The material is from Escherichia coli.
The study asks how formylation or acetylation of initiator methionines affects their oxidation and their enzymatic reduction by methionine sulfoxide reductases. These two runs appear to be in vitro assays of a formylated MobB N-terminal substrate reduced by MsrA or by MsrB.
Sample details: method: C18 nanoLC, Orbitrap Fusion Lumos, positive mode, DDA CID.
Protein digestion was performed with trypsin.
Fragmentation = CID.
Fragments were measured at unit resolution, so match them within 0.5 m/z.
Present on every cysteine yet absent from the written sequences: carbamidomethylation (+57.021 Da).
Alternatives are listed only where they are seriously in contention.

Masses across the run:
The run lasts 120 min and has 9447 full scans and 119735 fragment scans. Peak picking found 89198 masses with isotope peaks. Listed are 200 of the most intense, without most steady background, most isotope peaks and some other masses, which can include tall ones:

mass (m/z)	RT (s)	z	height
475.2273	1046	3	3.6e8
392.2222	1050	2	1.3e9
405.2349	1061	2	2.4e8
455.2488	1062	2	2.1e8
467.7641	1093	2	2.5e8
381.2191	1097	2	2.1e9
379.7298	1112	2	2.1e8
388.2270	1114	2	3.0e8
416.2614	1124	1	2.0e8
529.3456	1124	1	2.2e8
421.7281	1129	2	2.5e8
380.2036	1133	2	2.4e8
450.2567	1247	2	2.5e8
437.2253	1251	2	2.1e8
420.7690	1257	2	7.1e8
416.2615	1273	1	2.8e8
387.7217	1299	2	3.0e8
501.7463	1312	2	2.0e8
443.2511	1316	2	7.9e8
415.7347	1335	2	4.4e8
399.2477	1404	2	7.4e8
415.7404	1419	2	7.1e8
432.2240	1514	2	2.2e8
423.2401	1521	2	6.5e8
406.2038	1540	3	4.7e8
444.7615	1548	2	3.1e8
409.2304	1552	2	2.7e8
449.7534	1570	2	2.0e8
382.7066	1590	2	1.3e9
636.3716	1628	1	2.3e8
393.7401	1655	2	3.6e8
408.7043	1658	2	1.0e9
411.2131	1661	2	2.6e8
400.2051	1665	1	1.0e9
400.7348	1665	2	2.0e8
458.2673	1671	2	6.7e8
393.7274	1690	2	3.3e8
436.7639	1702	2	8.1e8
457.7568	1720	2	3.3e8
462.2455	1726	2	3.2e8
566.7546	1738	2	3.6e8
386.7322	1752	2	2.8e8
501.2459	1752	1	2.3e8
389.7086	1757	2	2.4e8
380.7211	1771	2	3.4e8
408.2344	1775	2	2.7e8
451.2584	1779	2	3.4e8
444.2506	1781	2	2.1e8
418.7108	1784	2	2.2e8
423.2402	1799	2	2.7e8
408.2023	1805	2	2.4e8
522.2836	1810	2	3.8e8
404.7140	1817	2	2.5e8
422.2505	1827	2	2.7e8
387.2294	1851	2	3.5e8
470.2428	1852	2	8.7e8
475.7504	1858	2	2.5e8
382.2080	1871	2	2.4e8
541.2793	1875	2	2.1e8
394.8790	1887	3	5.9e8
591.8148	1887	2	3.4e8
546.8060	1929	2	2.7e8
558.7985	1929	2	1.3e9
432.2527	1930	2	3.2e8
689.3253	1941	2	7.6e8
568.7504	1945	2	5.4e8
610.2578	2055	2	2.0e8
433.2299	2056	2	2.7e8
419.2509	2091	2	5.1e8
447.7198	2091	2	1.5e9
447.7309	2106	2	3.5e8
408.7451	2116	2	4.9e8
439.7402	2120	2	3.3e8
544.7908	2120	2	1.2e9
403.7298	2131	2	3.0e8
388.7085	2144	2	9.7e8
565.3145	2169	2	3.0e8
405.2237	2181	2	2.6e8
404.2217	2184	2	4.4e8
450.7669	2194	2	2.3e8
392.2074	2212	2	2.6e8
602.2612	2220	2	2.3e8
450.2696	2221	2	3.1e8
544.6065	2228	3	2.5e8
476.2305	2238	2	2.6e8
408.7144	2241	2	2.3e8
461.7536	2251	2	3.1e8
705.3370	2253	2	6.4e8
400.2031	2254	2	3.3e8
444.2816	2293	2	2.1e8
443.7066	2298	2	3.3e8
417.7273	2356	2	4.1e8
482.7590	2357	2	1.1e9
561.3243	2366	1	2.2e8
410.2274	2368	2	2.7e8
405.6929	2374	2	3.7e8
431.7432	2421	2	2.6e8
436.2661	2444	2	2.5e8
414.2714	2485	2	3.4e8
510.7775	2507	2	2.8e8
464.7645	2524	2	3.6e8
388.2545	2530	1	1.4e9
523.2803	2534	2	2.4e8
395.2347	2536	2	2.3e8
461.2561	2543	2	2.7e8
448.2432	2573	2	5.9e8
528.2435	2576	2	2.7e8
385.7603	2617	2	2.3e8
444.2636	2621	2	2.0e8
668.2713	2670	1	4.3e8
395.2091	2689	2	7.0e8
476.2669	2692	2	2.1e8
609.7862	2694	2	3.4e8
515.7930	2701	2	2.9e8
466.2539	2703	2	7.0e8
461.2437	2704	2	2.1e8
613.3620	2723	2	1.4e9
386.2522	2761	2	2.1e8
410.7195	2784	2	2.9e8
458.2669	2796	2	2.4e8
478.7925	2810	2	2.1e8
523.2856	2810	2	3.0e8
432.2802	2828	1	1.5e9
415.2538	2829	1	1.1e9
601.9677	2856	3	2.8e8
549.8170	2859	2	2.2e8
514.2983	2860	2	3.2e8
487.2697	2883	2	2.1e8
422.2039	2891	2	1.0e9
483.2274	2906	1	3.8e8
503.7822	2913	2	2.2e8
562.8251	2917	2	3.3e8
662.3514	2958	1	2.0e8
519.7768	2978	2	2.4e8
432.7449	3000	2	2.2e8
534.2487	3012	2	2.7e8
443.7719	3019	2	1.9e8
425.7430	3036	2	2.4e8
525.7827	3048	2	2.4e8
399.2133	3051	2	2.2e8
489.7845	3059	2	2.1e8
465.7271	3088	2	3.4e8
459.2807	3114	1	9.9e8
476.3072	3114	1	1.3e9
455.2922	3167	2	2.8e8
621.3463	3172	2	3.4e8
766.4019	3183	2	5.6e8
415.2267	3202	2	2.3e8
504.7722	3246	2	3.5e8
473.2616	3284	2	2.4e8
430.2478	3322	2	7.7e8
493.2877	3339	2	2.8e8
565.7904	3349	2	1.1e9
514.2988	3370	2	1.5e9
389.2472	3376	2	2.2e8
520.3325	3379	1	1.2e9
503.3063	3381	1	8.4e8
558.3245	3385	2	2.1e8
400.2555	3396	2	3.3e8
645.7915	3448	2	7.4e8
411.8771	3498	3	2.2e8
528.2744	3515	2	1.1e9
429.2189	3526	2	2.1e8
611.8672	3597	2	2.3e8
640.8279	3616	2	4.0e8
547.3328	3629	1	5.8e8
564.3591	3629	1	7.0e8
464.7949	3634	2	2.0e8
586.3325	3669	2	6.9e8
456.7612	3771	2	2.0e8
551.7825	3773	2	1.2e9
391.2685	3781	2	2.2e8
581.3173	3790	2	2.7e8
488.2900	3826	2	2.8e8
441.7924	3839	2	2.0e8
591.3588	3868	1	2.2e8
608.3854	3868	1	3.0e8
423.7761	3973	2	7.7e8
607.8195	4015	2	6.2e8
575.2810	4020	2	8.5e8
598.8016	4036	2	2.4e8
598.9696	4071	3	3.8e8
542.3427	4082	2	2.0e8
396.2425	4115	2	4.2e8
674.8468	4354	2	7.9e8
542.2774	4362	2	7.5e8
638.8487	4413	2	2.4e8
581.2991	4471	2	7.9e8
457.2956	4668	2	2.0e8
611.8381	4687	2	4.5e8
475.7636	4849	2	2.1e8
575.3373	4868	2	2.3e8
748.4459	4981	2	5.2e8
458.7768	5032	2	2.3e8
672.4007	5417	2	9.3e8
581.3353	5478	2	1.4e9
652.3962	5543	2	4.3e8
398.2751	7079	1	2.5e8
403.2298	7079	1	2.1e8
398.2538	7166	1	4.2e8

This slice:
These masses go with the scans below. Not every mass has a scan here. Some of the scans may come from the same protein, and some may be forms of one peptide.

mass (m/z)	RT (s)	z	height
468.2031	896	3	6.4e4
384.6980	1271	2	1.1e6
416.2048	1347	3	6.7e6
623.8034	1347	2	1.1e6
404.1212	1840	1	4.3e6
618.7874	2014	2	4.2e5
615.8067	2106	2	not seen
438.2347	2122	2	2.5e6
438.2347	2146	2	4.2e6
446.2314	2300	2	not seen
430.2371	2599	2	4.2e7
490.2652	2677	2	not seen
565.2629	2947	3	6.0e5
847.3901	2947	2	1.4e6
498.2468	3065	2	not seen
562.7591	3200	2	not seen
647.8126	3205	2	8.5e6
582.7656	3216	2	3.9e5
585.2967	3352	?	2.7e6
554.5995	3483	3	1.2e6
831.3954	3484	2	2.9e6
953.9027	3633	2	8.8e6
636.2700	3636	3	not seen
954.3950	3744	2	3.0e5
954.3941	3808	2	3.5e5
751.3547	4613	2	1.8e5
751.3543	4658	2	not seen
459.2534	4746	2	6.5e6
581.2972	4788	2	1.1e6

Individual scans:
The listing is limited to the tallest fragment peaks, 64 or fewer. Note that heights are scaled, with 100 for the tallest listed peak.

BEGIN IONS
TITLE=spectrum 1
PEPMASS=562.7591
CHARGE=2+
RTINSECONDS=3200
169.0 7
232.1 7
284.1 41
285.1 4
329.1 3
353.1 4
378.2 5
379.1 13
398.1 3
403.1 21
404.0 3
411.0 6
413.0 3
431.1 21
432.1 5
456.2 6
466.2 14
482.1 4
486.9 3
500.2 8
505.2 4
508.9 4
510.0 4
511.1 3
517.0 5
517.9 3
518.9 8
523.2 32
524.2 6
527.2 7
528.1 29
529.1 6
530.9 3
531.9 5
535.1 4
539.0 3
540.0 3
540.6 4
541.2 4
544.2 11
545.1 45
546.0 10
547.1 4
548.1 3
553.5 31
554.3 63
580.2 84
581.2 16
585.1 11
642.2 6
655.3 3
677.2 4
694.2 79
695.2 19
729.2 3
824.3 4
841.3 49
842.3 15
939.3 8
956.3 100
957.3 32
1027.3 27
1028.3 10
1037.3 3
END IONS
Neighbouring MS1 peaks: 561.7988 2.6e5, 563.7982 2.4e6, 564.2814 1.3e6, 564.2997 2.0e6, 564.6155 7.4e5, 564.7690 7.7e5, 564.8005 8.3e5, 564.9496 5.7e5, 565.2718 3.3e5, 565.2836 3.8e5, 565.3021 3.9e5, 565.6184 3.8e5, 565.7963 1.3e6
Top candidate: PADFNGGSFGR (99%)
Interpreted peaks:
ion	m/z
y2	232.1
y3	379.1
y4	466.2
y5	523.2
y6	580.2
y7	694.2
y8	841.3
y9	956.3
y10	1027.3
b2	169.0
b3	284.1
b4	431.1
b5	545.1
y7-NH3	677.2
y8-NH3	824.3
y9-NH3	939.3
b4-H2O	413.0
b5-H2O	527.2
b5-NH3	528.1
b6-NH3	585.1
b7-NH3	642.2
b8-NH3	729.2
a4	403.1
precursor-H2O++	553.5
b4 M+1	432.1
y5 M+1	524.2
b5-NH3 M+1	529.1
b5 M+1	546.0
y6 M+1	581.2
y7 M+1	695.2
y8 M+1	842.3
y9 M+1	957.3
y10 M+1	1028.3

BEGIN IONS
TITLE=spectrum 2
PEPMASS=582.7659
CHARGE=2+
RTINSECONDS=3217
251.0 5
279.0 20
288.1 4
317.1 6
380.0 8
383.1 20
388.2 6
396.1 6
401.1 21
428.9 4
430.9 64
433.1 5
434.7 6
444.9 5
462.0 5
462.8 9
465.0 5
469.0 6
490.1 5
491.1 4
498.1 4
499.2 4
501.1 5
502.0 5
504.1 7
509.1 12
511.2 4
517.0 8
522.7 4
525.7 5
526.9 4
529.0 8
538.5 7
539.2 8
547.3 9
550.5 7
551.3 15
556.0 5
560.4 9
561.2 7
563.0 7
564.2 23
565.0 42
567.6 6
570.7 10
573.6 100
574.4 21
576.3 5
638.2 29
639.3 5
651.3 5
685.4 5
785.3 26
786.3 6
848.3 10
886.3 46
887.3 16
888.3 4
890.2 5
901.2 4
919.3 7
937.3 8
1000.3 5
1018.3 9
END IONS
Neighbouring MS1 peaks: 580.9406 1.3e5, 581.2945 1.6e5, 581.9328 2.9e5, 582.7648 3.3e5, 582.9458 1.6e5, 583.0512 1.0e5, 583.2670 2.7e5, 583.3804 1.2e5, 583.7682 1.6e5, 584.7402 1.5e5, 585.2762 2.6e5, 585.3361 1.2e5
Top candidate: DM(+31.99)TFSYAAVK (90%)
Interpreted peaks:
ion	m/z
y3	317.1
y4	388.2
y5	551.3
y6	638.2
y7	785.3
y8	886.3
b2	279.0
b3	380.0
b7	848.3
b8	919.3
b9	1018.3
b4-H2O	509.1
b8-H2O	901.2
b9-H2O	1000.3
a2	251.0
precursor-H2O++	573.6
y6 M+1	639.3
y7 M+1	786.3
y8 M+1	887.3

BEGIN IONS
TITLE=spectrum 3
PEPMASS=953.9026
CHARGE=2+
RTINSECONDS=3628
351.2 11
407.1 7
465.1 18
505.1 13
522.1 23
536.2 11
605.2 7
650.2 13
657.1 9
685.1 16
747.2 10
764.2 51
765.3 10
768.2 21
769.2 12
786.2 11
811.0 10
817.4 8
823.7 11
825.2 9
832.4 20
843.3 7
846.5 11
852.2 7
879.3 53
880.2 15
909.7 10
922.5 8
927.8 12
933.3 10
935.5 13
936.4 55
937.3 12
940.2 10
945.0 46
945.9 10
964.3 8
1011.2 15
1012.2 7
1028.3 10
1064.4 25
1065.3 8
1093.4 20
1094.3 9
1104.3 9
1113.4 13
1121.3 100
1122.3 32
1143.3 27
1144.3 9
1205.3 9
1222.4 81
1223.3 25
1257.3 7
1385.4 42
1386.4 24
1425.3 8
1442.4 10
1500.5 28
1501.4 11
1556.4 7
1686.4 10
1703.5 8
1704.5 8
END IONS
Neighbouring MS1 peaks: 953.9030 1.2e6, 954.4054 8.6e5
Top candidate: WGYDYTGNADNNANFGK (99%)
Interpreted peaks:
ion	m/z
y3	351.2
y4	465.1
y5	536.2
y6	650.2
y7	764.2
y8	879.3
y10	1064.4
y11	1121.3
y12	1222.4
y13	1385.4
y14	1500.5
y15++	832.4
b3	407.1
b4	522.1
b5	685.1
b6	786.2
b7	843.3
b9	1028.3
b10	1143.3
b11	1257.3
b13	1442.4
b14	1556.4
b15	1703.5
y7-NH3	747.2
y9-NH3	933.3
b4-NH3	505.1
b6-H2O	768.2
b7-H2O	825.2
b8-NH3	940.2
b9-NH3	1011.2
b13-NH3	1425.3
a5	657.1
precursor-H2O++	945.0
y7 M+1	765.3
b6-H2O M+1	769.2
y8 M+1	880.2
b9-NH3 M+1	1012.2
y10 M+1	1065.3
y11 M+1	1122.3
b10 M+1	1144.3
y12 M+1	1223.3
y13 M+1	1386.4
y14 M+1	1501.4
b15 M+1	1704.5

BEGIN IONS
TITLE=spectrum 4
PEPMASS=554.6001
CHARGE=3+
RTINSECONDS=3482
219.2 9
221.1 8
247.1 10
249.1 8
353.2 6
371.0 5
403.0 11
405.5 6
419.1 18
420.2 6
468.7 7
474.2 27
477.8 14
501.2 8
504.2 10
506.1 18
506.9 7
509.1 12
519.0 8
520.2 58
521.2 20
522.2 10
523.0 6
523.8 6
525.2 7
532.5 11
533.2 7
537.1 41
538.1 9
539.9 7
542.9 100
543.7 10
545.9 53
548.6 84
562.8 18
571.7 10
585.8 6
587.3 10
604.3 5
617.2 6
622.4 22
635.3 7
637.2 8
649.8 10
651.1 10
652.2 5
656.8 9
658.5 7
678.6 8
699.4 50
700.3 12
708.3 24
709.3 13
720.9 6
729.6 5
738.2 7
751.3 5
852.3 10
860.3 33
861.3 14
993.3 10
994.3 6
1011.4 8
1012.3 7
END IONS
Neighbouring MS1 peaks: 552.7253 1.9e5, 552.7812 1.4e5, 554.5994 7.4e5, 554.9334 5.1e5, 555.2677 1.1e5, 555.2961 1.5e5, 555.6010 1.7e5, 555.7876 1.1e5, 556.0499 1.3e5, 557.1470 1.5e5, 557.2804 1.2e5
Top candidate: FVVQYATDSMTSQGK (99%)
Interpreted peaks:
ion	m/z
y4	419.1
y5	520.2
y7	738.2
y9++	477.8
b2	247.1
b4	474.2
b5	637.2
b9	1011.4
b9++	506.1
b10++	571.7
b11++	622.4
y9-H2O++	468.7
y10-H2O++	504.2
y11-H2O++	585.8
y12-H2O++	649.8
y13-H2O++	699.4
b10-H2O++	562.8
b12-H2O++	656.8
b13-H2O++	720.9
b6 or y13++	708.3
precursor-H2O+++	548.6
y4 M+1	420.2
y5 M+1	521.2

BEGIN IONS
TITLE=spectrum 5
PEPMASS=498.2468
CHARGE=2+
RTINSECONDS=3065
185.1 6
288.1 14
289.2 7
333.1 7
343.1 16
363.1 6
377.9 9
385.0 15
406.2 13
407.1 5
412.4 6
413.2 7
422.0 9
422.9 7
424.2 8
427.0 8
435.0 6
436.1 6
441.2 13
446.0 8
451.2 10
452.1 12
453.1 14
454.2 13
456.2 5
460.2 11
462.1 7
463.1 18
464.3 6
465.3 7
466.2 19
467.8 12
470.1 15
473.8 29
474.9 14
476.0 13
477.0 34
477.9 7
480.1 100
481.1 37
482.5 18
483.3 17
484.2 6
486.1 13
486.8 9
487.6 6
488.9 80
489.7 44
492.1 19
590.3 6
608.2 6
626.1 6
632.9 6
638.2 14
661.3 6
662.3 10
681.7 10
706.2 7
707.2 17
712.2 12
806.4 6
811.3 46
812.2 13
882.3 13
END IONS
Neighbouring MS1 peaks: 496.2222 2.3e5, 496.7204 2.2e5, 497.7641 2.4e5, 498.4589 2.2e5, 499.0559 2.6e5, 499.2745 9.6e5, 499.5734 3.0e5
Top candidate: IAVM(+31.99)WSEK (20%); or IAVMW(+31.99)SEK (20%); or other (60%)
Interpreted peaks for the leading candidate:
ion	m/z
y3	363.1
y5	712.2
y6	811.3
y6++	406.2
y7	882.3
b2	185.1
precursor-H2O++	488.9
y6 M+1	812.2

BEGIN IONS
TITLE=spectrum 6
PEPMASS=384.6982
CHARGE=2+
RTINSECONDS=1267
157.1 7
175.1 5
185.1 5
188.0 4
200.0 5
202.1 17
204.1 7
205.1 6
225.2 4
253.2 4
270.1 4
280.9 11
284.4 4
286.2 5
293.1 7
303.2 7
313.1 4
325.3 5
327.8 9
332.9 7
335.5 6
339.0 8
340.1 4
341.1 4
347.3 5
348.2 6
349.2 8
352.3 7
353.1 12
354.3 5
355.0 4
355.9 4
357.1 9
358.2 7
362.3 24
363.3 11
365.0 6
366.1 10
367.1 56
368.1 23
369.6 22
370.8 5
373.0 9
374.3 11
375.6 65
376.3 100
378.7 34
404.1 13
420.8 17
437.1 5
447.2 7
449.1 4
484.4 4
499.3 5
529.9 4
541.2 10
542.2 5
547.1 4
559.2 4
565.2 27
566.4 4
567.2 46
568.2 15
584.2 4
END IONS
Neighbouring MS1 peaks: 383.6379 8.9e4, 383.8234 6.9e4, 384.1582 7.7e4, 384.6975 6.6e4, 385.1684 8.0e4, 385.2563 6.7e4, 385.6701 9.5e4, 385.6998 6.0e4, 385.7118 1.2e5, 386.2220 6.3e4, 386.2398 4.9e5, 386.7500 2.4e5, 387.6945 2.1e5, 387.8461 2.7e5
Top candidate: SNYTVGK (95%)
Interpreted peaks:
ion	m/z
y2	204.1
y3	303.2
y4	404.1
y5	567.2
b2	202.1
b3	365.0
b5	565.2
b4-NH3	449.1
precursor-H2O++	375.6
y5 M+1	568.2

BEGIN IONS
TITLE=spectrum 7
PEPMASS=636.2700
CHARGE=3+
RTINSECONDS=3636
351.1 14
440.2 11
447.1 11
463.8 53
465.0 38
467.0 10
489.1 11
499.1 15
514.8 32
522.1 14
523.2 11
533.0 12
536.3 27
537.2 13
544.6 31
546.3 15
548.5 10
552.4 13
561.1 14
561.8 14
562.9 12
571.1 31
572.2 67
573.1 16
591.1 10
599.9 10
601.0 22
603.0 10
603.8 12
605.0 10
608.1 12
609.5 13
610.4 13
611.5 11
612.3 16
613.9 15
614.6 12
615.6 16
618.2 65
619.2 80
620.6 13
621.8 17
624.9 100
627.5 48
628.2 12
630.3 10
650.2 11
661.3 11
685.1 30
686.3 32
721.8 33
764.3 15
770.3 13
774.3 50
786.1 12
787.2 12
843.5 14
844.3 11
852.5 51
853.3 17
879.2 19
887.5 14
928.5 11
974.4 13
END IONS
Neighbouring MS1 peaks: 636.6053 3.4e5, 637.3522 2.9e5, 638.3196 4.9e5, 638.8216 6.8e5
Same neutral mass as scan 3, at another charge and at about the same time. Shared peaks include that scan's b4, b5, b6, y3, y5, y6, y7 and y8.
Top candidate: WGYDYTGNADNNANFGK (99%)
Interpreted peaks:
ion	m/z
y3	351.1
y5	536.3
y6	650.2
y7	764.3
y8	879.2
y8++	440.2
y11++	561.1
b4	522.1
b5	685.1
b6	786.1
b9++	514.8
b10++	572.2
b12++	686.3
b13++	721.8
b15++	852.5
y4-H2O	447.1
precursor-H2O+++	630.3
y5 M+1	537.2

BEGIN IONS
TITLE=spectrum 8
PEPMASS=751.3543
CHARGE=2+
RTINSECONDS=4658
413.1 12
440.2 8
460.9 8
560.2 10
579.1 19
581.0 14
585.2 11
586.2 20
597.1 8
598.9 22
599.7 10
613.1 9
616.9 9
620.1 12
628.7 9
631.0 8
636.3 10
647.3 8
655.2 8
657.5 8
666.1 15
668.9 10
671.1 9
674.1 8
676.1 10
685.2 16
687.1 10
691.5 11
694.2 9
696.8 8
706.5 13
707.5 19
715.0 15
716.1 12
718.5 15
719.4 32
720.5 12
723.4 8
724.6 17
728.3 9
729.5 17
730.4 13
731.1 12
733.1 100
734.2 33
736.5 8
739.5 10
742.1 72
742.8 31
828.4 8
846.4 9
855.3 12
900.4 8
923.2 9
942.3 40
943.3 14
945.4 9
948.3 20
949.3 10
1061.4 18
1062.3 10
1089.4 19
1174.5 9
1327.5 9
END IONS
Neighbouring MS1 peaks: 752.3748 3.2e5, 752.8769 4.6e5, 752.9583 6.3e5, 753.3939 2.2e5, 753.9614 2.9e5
Top candidate: AVELFSLM(+31.99)M(+15.99)QER (90%)
Interpreted peaks:
ion	m/z
y4	579.1
y6	855.3
y7	942.3
y8	1089.4
y10++	666.1
b4	413.1
b5	560.2
b6	647.3
b8	923.2
b11	1327.5
y7 M+1	943.3

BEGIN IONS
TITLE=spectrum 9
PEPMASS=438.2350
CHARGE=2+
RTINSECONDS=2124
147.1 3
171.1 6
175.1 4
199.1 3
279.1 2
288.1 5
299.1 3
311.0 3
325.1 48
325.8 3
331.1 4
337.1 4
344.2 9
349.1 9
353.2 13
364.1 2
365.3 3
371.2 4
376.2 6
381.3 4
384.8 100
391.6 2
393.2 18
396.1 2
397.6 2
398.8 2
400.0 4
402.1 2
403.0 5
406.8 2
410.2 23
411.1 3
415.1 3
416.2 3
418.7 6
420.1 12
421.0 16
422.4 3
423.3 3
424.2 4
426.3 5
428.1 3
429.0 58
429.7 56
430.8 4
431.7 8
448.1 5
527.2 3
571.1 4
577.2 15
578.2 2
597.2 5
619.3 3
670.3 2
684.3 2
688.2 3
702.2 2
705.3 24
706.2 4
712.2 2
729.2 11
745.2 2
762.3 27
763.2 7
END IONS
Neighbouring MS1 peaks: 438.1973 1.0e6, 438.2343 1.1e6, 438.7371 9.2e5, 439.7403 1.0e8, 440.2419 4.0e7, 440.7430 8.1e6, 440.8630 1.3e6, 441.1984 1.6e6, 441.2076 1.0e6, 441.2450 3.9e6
Top candidate: LGQEVW(+15.99)K (90%)
Interpreted peaks:
ion	m/z
y1	147.1
y2	349.1
y3	448.1
y4	577.2
y5	705.3
y5++	353.2
y6	762.3
b2	171.1
b3	299.1
b4	428.1
b5	527.2
b6	729.2
y2-H2O	331.1
y5-NH3	688.2
y5-H2O++	344.2
b4-H2O	410.2
b6-NH3	712.2
precursor-H2O++	429.0
y4 M+1	578.2
y5 M+1	706.2
y6 M+1	763.2

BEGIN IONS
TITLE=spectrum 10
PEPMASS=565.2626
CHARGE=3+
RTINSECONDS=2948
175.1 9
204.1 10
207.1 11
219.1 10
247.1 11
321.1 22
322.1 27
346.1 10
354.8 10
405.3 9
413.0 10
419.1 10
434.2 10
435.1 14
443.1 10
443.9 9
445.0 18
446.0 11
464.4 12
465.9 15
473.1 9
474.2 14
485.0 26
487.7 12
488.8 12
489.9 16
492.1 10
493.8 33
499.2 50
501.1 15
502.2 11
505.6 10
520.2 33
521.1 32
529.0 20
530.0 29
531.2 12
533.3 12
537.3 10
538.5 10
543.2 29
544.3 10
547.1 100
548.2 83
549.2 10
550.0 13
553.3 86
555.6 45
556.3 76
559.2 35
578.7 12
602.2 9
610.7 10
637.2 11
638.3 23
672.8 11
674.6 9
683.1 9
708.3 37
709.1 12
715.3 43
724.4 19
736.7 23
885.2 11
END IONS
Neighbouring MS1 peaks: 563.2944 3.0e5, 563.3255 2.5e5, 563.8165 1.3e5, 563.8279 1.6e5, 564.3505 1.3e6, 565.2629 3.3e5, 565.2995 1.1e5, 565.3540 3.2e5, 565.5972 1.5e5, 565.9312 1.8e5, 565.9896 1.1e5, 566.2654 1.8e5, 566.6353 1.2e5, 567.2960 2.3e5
Relative to scan 4, the neutral mass is about 31.99 Da heavier. Recurring here: scan 4's b2, b4, b5, y4 and y5. Shifted by that mass, divided by the ion's charge: scan 4's b11++ to 638.3, y9++ to 493.8.
Top candidate: FVVQYATDSM(+31.99)TSQGK (90%)
Interpreted peaks:
ion	m/z
y2	204.1
y4	419.1
y5	520.2
y6	683.1
y8	885.2
y8++	443.1
y9++	493.8
y11++	610.7
y13++	724.4
b2	247.1
b3	346.1
b4	474.2
b5	637.2
b6	708.3
b7++	405.3
b11++	638.3
a2	219.1
precursor-H2O+++	559.2
b6 M+1	709.1

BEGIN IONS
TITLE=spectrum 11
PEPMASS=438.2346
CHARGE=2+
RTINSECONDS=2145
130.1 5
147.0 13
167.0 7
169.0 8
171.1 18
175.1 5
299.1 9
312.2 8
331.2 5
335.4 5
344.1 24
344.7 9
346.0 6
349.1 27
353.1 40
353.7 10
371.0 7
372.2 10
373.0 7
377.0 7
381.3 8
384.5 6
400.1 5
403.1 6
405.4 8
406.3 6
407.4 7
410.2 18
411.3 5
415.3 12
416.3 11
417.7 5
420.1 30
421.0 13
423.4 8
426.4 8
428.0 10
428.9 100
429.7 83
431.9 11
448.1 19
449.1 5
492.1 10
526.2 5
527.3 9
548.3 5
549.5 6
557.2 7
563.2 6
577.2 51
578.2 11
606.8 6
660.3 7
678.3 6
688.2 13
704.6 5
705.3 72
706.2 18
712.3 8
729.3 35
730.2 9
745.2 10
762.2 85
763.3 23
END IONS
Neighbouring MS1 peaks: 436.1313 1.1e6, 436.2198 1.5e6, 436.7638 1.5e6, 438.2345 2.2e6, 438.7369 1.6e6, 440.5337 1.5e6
The same precursor as scan 9 and at about the same time. Shared peaks include that scan's b6, y1, y2, y3, y4, y5, y5++ and y6.
Top candidate: LGQEVW(+15.99)K (90%)
Interpreted peaks:
ion	m/z
y1	147.0
y2	349.1
y3	448.1
y4	577.2
y5	705.3
y5++	353.1
y6	762.2
b2	171.1
b3	299.1
b4	428.0
b5	527.3
b6	729.3
y2-H2O	331.2
y5-NH3	688.2
b6-NH3	712.3
precursor-H2O++	428.9
y3 M+1	449.1
y4 M+1	578.2
y5 M+1	706.2
b6 M+1	730.2
y6 M+1	763.3

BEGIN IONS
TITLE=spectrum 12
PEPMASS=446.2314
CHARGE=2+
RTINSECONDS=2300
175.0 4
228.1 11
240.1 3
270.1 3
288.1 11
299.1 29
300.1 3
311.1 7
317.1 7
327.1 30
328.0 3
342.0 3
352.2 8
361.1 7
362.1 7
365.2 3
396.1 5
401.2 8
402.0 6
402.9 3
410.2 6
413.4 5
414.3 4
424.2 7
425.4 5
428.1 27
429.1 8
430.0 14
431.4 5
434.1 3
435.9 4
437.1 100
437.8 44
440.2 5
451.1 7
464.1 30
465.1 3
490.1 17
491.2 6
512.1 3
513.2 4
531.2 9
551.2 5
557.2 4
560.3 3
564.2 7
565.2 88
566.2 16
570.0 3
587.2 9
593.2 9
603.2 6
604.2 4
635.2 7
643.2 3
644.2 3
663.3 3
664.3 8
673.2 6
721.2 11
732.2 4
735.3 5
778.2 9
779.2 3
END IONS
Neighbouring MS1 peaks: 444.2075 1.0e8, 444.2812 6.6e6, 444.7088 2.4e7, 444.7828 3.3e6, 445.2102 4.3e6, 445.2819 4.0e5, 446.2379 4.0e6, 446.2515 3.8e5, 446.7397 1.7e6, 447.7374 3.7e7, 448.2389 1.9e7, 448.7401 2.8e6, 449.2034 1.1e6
Compared with scan 9, this peptide measures about 15.99 Da heavier. The peaks in common include that scan's b3 and b4. Moved by the same mass: scan 9's y3 to 464.1, y4 to 593.2, y5 to 721.2, y6 to 778.2.
Top candidate: LGQEVW(+31.99)K (90%)
Interpreted peaks:
ion	m/z
y3	464.1
y4	593.2
y5	721.2
y6	778.2
b3	299.1
b4	428.1
y4-H2O++	288.1
y5-H2O++	352.2
b4-H2O	410.2
precursor-H2O++	437.1
b4 M+1	429.1
y3 M+1	465.1
y6 M+1	779.2

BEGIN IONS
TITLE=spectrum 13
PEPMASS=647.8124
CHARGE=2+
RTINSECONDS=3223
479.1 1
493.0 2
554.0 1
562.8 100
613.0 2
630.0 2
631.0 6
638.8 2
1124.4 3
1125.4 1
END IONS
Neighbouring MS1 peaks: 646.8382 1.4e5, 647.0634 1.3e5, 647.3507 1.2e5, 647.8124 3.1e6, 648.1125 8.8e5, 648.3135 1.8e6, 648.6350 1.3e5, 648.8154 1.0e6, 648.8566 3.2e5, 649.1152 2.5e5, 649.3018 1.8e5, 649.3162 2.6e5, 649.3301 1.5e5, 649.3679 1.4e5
Top candidate: AVPADFNGGSFGR (60%); or other (40%)
Interpreted peaks:
ion	m/z
y11	1124.4
y11++	562.8
precursor-H2O++	638.8
y11 M+1	1125.4

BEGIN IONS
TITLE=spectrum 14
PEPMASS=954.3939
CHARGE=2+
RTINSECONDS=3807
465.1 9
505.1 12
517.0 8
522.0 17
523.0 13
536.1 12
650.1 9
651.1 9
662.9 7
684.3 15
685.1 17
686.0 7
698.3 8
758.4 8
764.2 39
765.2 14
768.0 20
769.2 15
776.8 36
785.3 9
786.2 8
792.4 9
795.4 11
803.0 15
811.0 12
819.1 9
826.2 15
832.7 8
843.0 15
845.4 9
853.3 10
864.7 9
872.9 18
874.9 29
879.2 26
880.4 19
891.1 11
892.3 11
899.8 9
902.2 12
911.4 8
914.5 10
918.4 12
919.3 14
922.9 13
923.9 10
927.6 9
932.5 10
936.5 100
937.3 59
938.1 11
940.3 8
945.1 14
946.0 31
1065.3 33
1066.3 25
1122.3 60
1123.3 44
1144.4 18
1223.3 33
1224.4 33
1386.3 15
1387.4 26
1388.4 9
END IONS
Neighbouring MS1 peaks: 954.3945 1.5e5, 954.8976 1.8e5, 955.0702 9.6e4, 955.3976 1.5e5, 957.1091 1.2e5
Against scan 3, the neutral mass is about 0.98 Da heavier. The peaks in common include scan 3's b4, b5, y4, y5, y6, y7, y8 and y15++.
Top candidate: WGYDYTGN(+0.98)ADNNANFGK (70%); or WGYDYTGNADN(+0.98)NANFGK (15%); or WGYDYTGNADNN(+0.98)ANFGK (10%)
Interpreted peaks for the leading candidate:
ion	m/z
y4	465.1
y5	536.1
y6	650.1
y7	764.2
y8	879.2
y10	1065.3
y11	1122.3
y12	1223.3
y13	1386.3
y15++	832.7
b4	522.0
b5	685.1
b10	1144.4
b6-H2O	768.0
b8-H2O	940.3
b5 M+1	686.0
y7 M+1	765.2
y10 M+1	1066.3
y11 M+1	1123.3
y12 M+1	1224.4

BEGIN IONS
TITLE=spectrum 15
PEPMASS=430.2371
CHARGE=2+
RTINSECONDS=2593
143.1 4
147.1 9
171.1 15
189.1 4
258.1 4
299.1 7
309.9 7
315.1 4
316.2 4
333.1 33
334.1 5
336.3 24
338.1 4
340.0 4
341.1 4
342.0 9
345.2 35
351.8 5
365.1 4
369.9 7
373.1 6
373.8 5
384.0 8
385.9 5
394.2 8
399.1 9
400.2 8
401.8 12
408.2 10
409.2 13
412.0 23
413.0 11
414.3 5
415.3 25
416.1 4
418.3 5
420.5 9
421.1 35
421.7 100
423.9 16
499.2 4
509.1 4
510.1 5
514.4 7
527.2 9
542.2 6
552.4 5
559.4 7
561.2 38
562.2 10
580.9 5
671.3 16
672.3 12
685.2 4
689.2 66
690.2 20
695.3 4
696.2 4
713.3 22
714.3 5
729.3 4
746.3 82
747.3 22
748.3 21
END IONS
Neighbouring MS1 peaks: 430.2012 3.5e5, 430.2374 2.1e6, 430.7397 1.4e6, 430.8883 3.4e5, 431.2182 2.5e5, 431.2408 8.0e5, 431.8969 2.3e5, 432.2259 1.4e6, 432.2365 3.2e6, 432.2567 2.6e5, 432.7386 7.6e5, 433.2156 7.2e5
Against scan 11, the neutral mass is about 16.00 Da lighter. The peaks in common include that scan's b2, b3, b5 and y1. Moved by the same mass, divided by the ion's charge: that scan's b6 to 713.3, y2 to 333.1, y4 to 561.2, y5 to 689.2, y5++ to 345.2.
Top candidate: LGQEVWK (95%)
Interpreted peaks:
ion	m/z
y1	147.1
y2	333.1
y4	561.2
y5	689.2
y5++	345.2
y6	746.3
b2	171.1
b3	299.1
b5	527.2
b6	713.3
y2-H2O	315.1
y3-H2O	414.3
y5-H2O	671.3
y5-H2O++	336.3
y6-NH3	729.3
b5-NH3	510.1
b6-H2O	695.3
b6-NH3	696.2
a5	499.2
a6	685.2
precursor-H2O++	421.1
y4 M+1	562.2
y5 M+1	690.2
b6 M+1	714.3
y6 M+1	747.3

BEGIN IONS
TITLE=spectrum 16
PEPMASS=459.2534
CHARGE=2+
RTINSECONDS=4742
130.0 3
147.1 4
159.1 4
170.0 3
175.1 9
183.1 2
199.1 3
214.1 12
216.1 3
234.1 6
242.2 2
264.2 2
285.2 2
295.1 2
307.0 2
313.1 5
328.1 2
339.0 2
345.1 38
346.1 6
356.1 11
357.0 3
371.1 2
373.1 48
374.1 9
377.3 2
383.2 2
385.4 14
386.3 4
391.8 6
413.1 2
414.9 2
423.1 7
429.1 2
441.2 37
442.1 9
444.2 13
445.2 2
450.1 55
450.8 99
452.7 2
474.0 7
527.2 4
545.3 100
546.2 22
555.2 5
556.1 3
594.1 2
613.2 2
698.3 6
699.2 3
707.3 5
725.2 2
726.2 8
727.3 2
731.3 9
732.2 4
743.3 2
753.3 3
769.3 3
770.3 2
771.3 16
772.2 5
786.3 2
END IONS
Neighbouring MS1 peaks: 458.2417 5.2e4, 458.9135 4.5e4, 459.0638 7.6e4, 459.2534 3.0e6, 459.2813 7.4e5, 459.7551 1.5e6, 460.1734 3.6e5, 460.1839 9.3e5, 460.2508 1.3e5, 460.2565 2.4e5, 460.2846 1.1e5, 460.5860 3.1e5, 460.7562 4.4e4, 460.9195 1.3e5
Top candidate: WWTVGIR (99%)
Interpreted peaks:
ion	m/z
y1	175.1
y4	444.2
y5	545.3
y6	731.3
b2	373.1
b3	474.0
b6	743.3
y5-H2O	527.2
b2-NH3	356.1
b4-H2O	555.2
b6-NH3	726.2
a2 or y3	345.1
precursor-H2O++	450.1
b2-NH3 M+1	357.0
b2 M+1	374.1
y4 M+1	445.2
y5 M+1	546.2
b6-NH3 M+1	727.3
y6 M+1	732.2

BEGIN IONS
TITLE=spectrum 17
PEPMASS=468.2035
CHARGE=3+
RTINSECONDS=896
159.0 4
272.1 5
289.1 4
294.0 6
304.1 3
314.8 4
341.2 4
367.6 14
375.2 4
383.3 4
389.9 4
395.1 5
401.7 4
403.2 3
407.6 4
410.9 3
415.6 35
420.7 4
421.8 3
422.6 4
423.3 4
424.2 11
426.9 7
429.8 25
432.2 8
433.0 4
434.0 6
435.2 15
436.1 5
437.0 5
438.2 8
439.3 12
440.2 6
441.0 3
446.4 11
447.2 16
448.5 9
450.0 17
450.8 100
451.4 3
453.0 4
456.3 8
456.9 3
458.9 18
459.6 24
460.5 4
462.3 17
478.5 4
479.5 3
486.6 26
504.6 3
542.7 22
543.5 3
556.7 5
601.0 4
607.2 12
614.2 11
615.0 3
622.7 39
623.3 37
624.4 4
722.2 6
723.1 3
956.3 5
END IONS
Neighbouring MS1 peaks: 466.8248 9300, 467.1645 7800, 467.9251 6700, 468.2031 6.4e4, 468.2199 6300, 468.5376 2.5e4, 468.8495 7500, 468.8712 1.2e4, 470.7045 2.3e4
Top candidate: SACKPHDCGSQR (99%)
Interpreted peaks:
ion	m/z
y5	607.2
y6	722.2
y9++	542.7
y10++	622.7
y10+++	415.6
y11+++	439.3
b2	159.0
b6++	341.2
b10+++	367.6
y4 or b4	447.2
precursor-H2O+++	462.3
y6 M+1	723.1

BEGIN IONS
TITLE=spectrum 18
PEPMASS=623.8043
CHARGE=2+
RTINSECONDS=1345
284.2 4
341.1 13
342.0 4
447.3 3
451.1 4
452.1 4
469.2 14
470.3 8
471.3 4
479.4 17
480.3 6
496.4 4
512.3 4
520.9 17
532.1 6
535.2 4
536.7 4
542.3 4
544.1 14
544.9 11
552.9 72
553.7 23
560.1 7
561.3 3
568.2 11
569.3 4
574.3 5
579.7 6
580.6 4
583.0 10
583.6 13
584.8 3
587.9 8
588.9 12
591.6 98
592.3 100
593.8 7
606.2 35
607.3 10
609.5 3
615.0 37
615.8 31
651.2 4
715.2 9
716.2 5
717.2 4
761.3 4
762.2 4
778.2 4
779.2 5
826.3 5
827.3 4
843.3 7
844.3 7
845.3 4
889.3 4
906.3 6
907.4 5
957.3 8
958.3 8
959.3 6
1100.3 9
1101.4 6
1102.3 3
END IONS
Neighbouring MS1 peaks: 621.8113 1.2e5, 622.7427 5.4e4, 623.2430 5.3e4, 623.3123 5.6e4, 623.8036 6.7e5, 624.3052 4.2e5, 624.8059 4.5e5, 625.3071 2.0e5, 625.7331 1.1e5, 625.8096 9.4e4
Top candidate: AAFNQM(+15.99)VQGHK (99%)
Interpreted peaks:
ion	m/z
y2	284.2
y3	341.1
y4	469.2
y5	568.2
y6	715.2
y7	843.3
y8	957.3
y8++	479.4
y9++	552.9
b5	532.1
b7	778.2
b8	906.3
b10	1100.3
y4-H2O	451.1
y7-NH3	826.3
b7-NH3	761.3
b8-NH3	889.3
precursor-H2O++	615.0
y5 M+1	569.3
y6 M+1	716.2
b10 M+1	1101.4

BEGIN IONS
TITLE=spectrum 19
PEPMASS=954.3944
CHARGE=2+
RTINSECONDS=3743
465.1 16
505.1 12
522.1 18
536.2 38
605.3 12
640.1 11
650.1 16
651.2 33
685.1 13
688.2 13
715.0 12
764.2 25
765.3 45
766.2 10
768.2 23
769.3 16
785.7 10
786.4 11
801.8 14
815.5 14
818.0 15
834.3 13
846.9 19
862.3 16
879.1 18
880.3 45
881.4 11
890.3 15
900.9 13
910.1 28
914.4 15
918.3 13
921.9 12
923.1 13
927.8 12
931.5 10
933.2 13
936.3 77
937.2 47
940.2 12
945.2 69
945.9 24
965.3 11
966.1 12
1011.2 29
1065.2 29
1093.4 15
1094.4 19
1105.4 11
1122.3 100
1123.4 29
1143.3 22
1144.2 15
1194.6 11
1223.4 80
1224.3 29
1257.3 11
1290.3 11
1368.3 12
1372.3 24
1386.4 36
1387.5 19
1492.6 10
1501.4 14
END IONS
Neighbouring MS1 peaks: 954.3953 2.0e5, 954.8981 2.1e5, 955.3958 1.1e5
Compared with scan 3, this peptide measures about 0.98 Da heavier. Shared peaks include scan 3's b4, b5, b6, b10, b11, y4 and y5.
Top candidate: WGYDYTGNADNN(+0.98)ANFGK (85%); or WGYDYTGNADN(+0.98)NANFGK (5%)
Interpreted peaks for the leading candidate:
ion	m/z
y4	465.1
y5	536.2
y6	651.2
y7	765.3
y8	880.3
y10	1065.2
y11	1122.3
y12	1223.4
y13	1386.4
y14	1501.4
b4	522.1
b5	685.1
b6	786.4
b10	1143.3
b11	1257.3
b12	1372.3
y8-H2O	862.3
b6-H2O	768.2
b8-NH3	940.2
b9-NH3	1011.2
precursor-H2O++	945.2
y7 M+1	766.2
y8 M+1	881.4
y11 M+1	1123.4
b10 M+1	1144.2
y12 M+1	1224.3
y13 M+1	1387.5

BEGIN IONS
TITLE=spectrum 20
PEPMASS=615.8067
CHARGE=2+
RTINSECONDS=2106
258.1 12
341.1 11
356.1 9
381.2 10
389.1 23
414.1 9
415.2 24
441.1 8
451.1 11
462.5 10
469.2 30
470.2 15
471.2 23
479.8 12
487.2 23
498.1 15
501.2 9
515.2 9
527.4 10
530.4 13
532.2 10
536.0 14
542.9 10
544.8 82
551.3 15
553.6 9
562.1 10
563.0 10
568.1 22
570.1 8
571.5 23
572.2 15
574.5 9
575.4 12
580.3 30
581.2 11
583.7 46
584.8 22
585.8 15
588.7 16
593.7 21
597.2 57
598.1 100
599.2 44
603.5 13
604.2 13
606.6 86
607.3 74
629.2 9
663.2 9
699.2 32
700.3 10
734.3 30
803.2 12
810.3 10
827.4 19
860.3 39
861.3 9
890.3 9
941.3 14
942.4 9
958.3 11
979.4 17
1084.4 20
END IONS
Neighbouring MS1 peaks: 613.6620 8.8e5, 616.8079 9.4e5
Compared with scan 18, the neutral mass is about 16.00 Da lighter. Recurring here: scan 18's b5, y3, y4 and y5. Moved by the same mass: scan 18's b8 to 890.3, b10 to 1084.4, y6 to 699.2, y7 to 827.4, y8 to 941.3.
Top candidate: AAFNQMVQGHK (99%)
Interpreted peaks:
ion	m/z
y3	341.1
y4	469.2
y5	568.1
y6	699.2
y7	827.4
y7++	414.1
y8	941.3
y8++	471.2
y9++	544.8
y10++	580.3
b5	532.2
b6	663.2
b8	890.3
b10	1084.4
y4-H2O	451.1
y7-NH3	810.3
b5-NH3	515.2
precursor-H2O++	606.6
y6 M+1	700.3
y8 M+1	942.4

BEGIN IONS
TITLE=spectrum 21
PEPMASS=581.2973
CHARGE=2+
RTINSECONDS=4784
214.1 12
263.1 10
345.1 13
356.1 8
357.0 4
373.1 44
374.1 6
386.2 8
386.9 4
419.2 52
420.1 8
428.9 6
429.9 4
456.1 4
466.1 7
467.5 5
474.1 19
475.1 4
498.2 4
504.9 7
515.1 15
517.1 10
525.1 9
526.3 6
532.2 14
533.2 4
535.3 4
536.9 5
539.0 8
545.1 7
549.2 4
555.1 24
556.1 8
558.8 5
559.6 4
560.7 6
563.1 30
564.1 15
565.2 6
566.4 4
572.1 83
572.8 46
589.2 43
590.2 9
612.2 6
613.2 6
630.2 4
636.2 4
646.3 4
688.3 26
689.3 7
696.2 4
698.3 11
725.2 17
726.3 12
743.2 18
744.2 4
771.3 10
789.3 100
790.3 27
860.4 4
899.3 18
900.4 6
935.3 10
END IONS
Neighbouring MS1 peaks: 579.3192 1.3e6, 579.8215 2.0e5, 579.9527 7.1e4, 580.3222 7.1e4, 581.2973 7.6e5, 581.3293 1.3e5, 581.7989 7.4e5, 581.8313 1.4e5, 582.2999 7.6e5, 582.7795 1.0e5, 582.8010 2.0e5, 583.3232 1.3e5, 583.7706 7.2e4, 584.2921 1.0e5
Relative to scan 16, the neutral mass is about 244.09 Da heavier. The peaks in common include scan 16's b2, b3 and b6. Moved by the same mass: scan 16's y1 to 419.2 (y3 here), y4 to 688.3 (y6 here), y5 to 789.3 (y7 here).
Top candidate: WWTVGIRPM(+15.99) (95%)
Interpreted peaks:
ion	m/z
y2	263.1
y3	419.2
y4	532.2
y5	589.2
y6	688.3
y7	789.3
b2	373.1
b3	474.1
b5	630.2
b6	743.2
b7	899.3
y4-NH3	515.1
y7-H2O	771.3
b3-H2O	456.1
b4-H2O	555.1
b5-H2O	612.2
b6-H2O	725.2
a2 or y6++	345.1
precursor-H2O++	572.1
b2 M+1	374.1
y3 M+1	420.1
b3 M+1	475.1
y4 M+1	533.2
b4-H2O M+1	556.1
y5 M+1	590.2
y6 M+1	689.3
b6 M+1	744.2
y7 M+1	790.3
b7 M+1	900.4

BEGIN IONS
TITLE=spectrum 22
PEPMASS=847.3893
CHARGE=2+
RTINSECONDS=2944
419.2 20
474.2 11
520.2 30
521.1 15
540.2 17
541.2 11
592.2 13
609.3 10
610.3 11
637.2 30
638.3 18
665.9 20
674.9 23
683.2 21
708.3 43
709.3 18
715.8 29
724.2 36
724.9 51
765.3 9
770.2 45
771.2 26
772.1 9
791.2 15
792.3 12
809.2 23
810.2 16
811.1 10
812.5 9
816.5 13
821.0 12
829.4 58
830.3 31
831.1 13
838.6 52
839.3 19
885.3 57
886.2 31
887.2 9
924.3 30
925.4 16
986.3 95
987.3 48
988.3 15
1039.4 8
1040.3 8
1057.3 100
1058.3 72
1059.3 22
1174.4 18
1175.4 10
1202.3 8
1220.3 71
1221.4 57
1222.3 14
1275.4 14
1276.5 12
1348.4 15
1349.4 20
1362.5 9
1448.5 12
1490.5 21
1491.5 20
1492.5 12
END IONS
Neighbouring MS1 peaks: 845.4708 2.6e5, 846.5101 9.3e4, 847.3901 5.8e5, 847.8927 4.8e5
The same neutral mass as scan 10, at another charge and at about the same time. Recurring here: that scan's b4, b5, b6, y4, y5, y6, y8 and y13++.
Top candidate: FVVQYATDSM(+31.99)TSQGK (90%)
Interpreted peaks:
ion	m/z
y4	419.2
y5	520.2
y6	683.2
y7	770.2
y8	885.3
y9	986.3
y10	1057.3
y11	1220.3
y12	1348.4
y12++	674.9
y13++	724.2
b4	474.2
b5	637.2
b6	708.3
b7	809.2
b8	924.3
b10	1174.4
b11	1275.4
b12	1362.5
b13	1490.5
y10-H2O	1039.4
b7-H2O	791.2
a5	609.3
precursor-H2O++	838.6
b6 M+1	709.3
y7 M+1	771.2
y8 M+1	886.2
b8 M+1	925.4
y9 M+1	987.3
y10 M+1	1058.3
b10 M+1	1175.4
y11 M+1	1221.4
b11 M+1	1276.5
b13 M+1	1491.5

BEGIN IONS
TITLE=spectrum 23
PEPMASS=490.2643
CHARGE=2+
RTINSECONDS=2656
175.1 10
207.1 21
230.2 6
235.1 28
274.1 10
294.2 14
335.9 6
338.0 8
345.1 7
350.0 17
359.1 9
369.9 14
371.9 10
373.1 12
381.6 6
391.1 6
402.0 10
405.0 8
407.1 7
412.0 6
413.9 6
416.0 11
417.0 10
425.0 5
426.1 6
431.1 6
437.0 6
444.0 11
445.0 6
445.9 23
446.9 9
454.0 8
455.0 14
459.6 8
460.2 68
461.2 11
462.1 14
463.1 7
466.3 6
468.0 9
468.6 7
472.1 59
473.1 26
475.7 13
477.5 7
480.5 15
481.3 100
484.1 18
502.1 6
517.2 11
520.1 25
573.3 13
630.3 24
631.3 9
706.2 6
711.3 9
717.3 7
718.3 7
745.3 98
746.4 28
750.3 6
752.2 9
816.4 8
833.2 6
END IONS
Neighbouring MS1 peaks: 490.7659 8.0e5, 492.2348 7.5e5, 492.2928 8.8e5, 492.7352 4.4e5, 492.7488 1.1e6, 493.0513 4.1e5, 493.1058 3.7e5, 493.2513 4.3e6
Top candidate: YADGISVVR (99%)
Interpreted peaks:
ion	m/z
y1	175.1
y2	274.1
y4	460.2
y5	573.3
y6	630.3
y7	745.3
y8	816.4
b2	235.1
b3	350.0
b4	407.1
b5	520.1
b7	706.2
b5-H2O	502.1
a2	207.1
y3 or y7++	373.1
precursor-H2O++	481.3
y4 M+1	461.2
y6 M+1	631.3
y7 M+1	746.4

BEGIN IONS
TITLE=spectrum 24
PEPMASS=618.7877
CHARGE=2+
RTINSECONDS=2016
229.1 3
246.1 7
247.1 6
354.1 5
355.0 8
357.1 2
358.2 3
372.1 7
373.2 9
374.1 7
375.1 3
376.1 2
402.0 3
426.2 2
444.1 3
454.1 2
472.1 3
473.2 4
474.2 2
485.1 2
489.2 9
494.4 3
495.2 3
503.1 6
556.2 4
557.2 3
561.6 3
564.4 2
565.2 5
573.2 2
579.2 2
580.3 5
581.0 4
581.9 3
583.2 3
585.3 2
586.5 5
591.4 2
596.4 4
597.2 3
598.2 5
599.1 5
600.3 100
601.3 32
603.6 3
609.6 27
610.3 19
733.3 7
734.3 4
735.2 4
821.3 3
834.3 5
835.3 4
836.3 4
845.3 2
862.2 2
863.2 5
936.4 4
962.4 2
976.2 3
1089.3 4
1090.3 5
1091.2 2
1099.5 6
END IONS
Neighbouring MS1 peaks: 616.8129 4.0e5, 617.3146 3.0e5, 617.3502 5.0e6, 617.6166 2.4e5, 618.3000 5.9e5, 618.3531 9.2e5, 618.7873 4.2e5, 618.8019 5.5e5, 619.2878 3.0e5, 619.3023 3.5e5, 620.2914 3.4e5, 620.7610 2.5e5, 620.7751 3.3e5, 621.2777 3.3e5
Top candidate: HM(+31.99)DYGVQINK (90%)
Interpreted peaks:
ion	m/z
y3	374.1
y5	601.3
y7	821.3
y8	936.4
y9	1099.5
b4	579.2
b6	735.2
b7	863.2
b8++	489.2
b9	1090.3
y3-NH3	357.1
y5-H2O	583.2
b7-H2O	845.3
precursor-H2O++	609.6
b9 M+1	1091.2

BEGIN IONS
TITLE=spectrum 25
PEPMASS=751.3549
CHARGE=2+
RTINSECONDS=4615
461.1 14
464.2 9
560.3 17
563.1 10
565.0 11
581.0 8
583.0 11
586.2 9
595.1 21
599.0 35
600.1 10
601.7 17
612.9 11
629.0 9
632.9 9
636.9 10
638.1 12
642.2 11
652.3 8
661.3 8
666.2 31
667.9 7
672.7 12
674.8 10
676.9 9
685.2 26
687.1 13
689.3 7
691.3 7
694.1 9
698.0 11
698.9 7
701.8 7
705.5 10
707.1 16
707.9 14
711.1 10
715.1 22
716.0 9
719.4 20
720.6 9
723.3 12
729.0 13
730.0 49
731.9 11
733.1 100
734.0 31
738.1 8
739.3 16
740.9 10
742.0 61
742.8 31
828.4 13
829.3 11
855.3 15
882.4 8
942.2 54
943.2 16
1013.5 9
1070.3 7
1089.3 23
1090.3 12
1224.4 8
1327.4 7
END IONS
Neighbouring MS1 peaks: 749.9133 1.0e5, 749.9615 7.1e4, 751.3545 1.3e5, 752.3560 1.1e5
Same precursor as scan 8. A modification may sit on another residue here, which would move the fragments between the two sites. Recurring here: that scan's b5, b11, y6, y7, y8 and y10++.
Top candidate: AVELFSLM(+15.99)M(+31.99)QER (80%); or other (20%)
Interpreted peaks:
ion	m/z
y4	595.1
y6	855.3
y7	942.2
y8	1089.3
y9++	601.7
y10++	666.2
b5	560.3
b9	1070.3
b11	1327.4
y7 M+1	943.2
y8 M+1	1090.3

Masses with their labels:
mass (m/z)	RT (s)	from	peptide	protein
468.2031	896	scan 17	SACKPHDCGSQR	ivy
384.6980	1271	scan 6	SNYTVGK	ansB
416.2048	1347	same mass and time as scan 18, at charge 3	AAFNQM(+15.99)VQGHK	ivy
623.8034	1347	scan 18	AAFNQM(+15.99)VQGHK	ivy
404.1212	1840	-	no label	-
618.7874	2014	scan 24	HM(+31.99)DYGVQINK	nrdA
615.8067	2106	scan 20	AAFNQMVQGHK	ivy
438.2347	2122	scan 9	LGQEVW(+15.99)K	lamB
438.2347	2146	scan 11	LGQEVW(+15.99)K	lamB
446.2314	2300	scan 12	LGQEVW(+31.99)K	lamB
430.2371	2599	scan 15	LGQEVWK	lamB
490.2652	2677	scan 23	YADGISVVR	wecG
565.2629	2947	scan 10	FVVQYATDSM(+31.99)TSQGK	lamB
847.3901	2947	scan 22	FVVQYATDSM(+31.99)TSQGK	lamB
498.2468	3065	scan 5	IAVM(+31.99)WSEK (only a guess)	ivy, if the peptide is right
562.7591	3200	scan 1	PADFNGGSFGR	lamB
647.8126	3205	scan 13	AVPADFNGGSFGR (uncertain)	lamB, if the peptide is right
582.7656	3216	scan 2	DM(+31.99)TFSYAAVK	nrdA
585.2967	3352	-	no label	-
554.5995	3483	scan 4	FVVQYATDSMTSQGK	lamB
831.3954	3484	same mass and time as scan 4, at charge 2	FVVQYATDSMTSQGK	lamB
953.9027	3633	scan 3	WGYDYTGNADNNANFGK	lamB
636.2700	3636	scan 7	WGYDYTGNADNNANFGK	lamB
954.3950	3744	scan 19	WGYDYTGNADNN(+0.98)ANFGK (site uncertain)	lamB
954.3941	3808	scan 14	WGYDYTGN(+0.98)ADNNANFGK (site uncertain)	lamB
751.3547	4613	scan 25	AVELFSLM(+15.99)M(+31.99)QER (uncertain)	nrdA, if the peptide is right
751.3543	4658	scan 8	AVELFSLM(+31.99)M(+15.99)QER	nrdA
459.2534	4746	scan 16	WWTVGIR	lamB
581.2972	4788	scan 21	WWTVGIRPM(+15.99)	lamB

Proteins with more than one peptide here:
- Scans 1, 3, 4, 7, 9, 10, 11, 12, 14, 15, 16, 19, 21 and 22: 6 peptides of Maltoporin (lamB, P02943). These scans cover residues 71-77, 255-269, 330-338, 401-417 and 420-430 of its 446 residues. Scan 13 may belong here too.
- Scans 2, 8 and 24: 3 peptides of Ribonucleoside-diphosphate reductase 1 subunit alpha (nrdA, P00452). These scans cover residues 140-149, 332-341 and 395-406 of its 761 residues. Scan 25 may belong here too.
- Scans 17, 18 and 20: 2 peptides of Inhibitor of vertebrate lysozyme (ivy, P0AD60). These scans cover residues 45-55 and 83-94 of its 157 residues. Scan 5 may belong here too.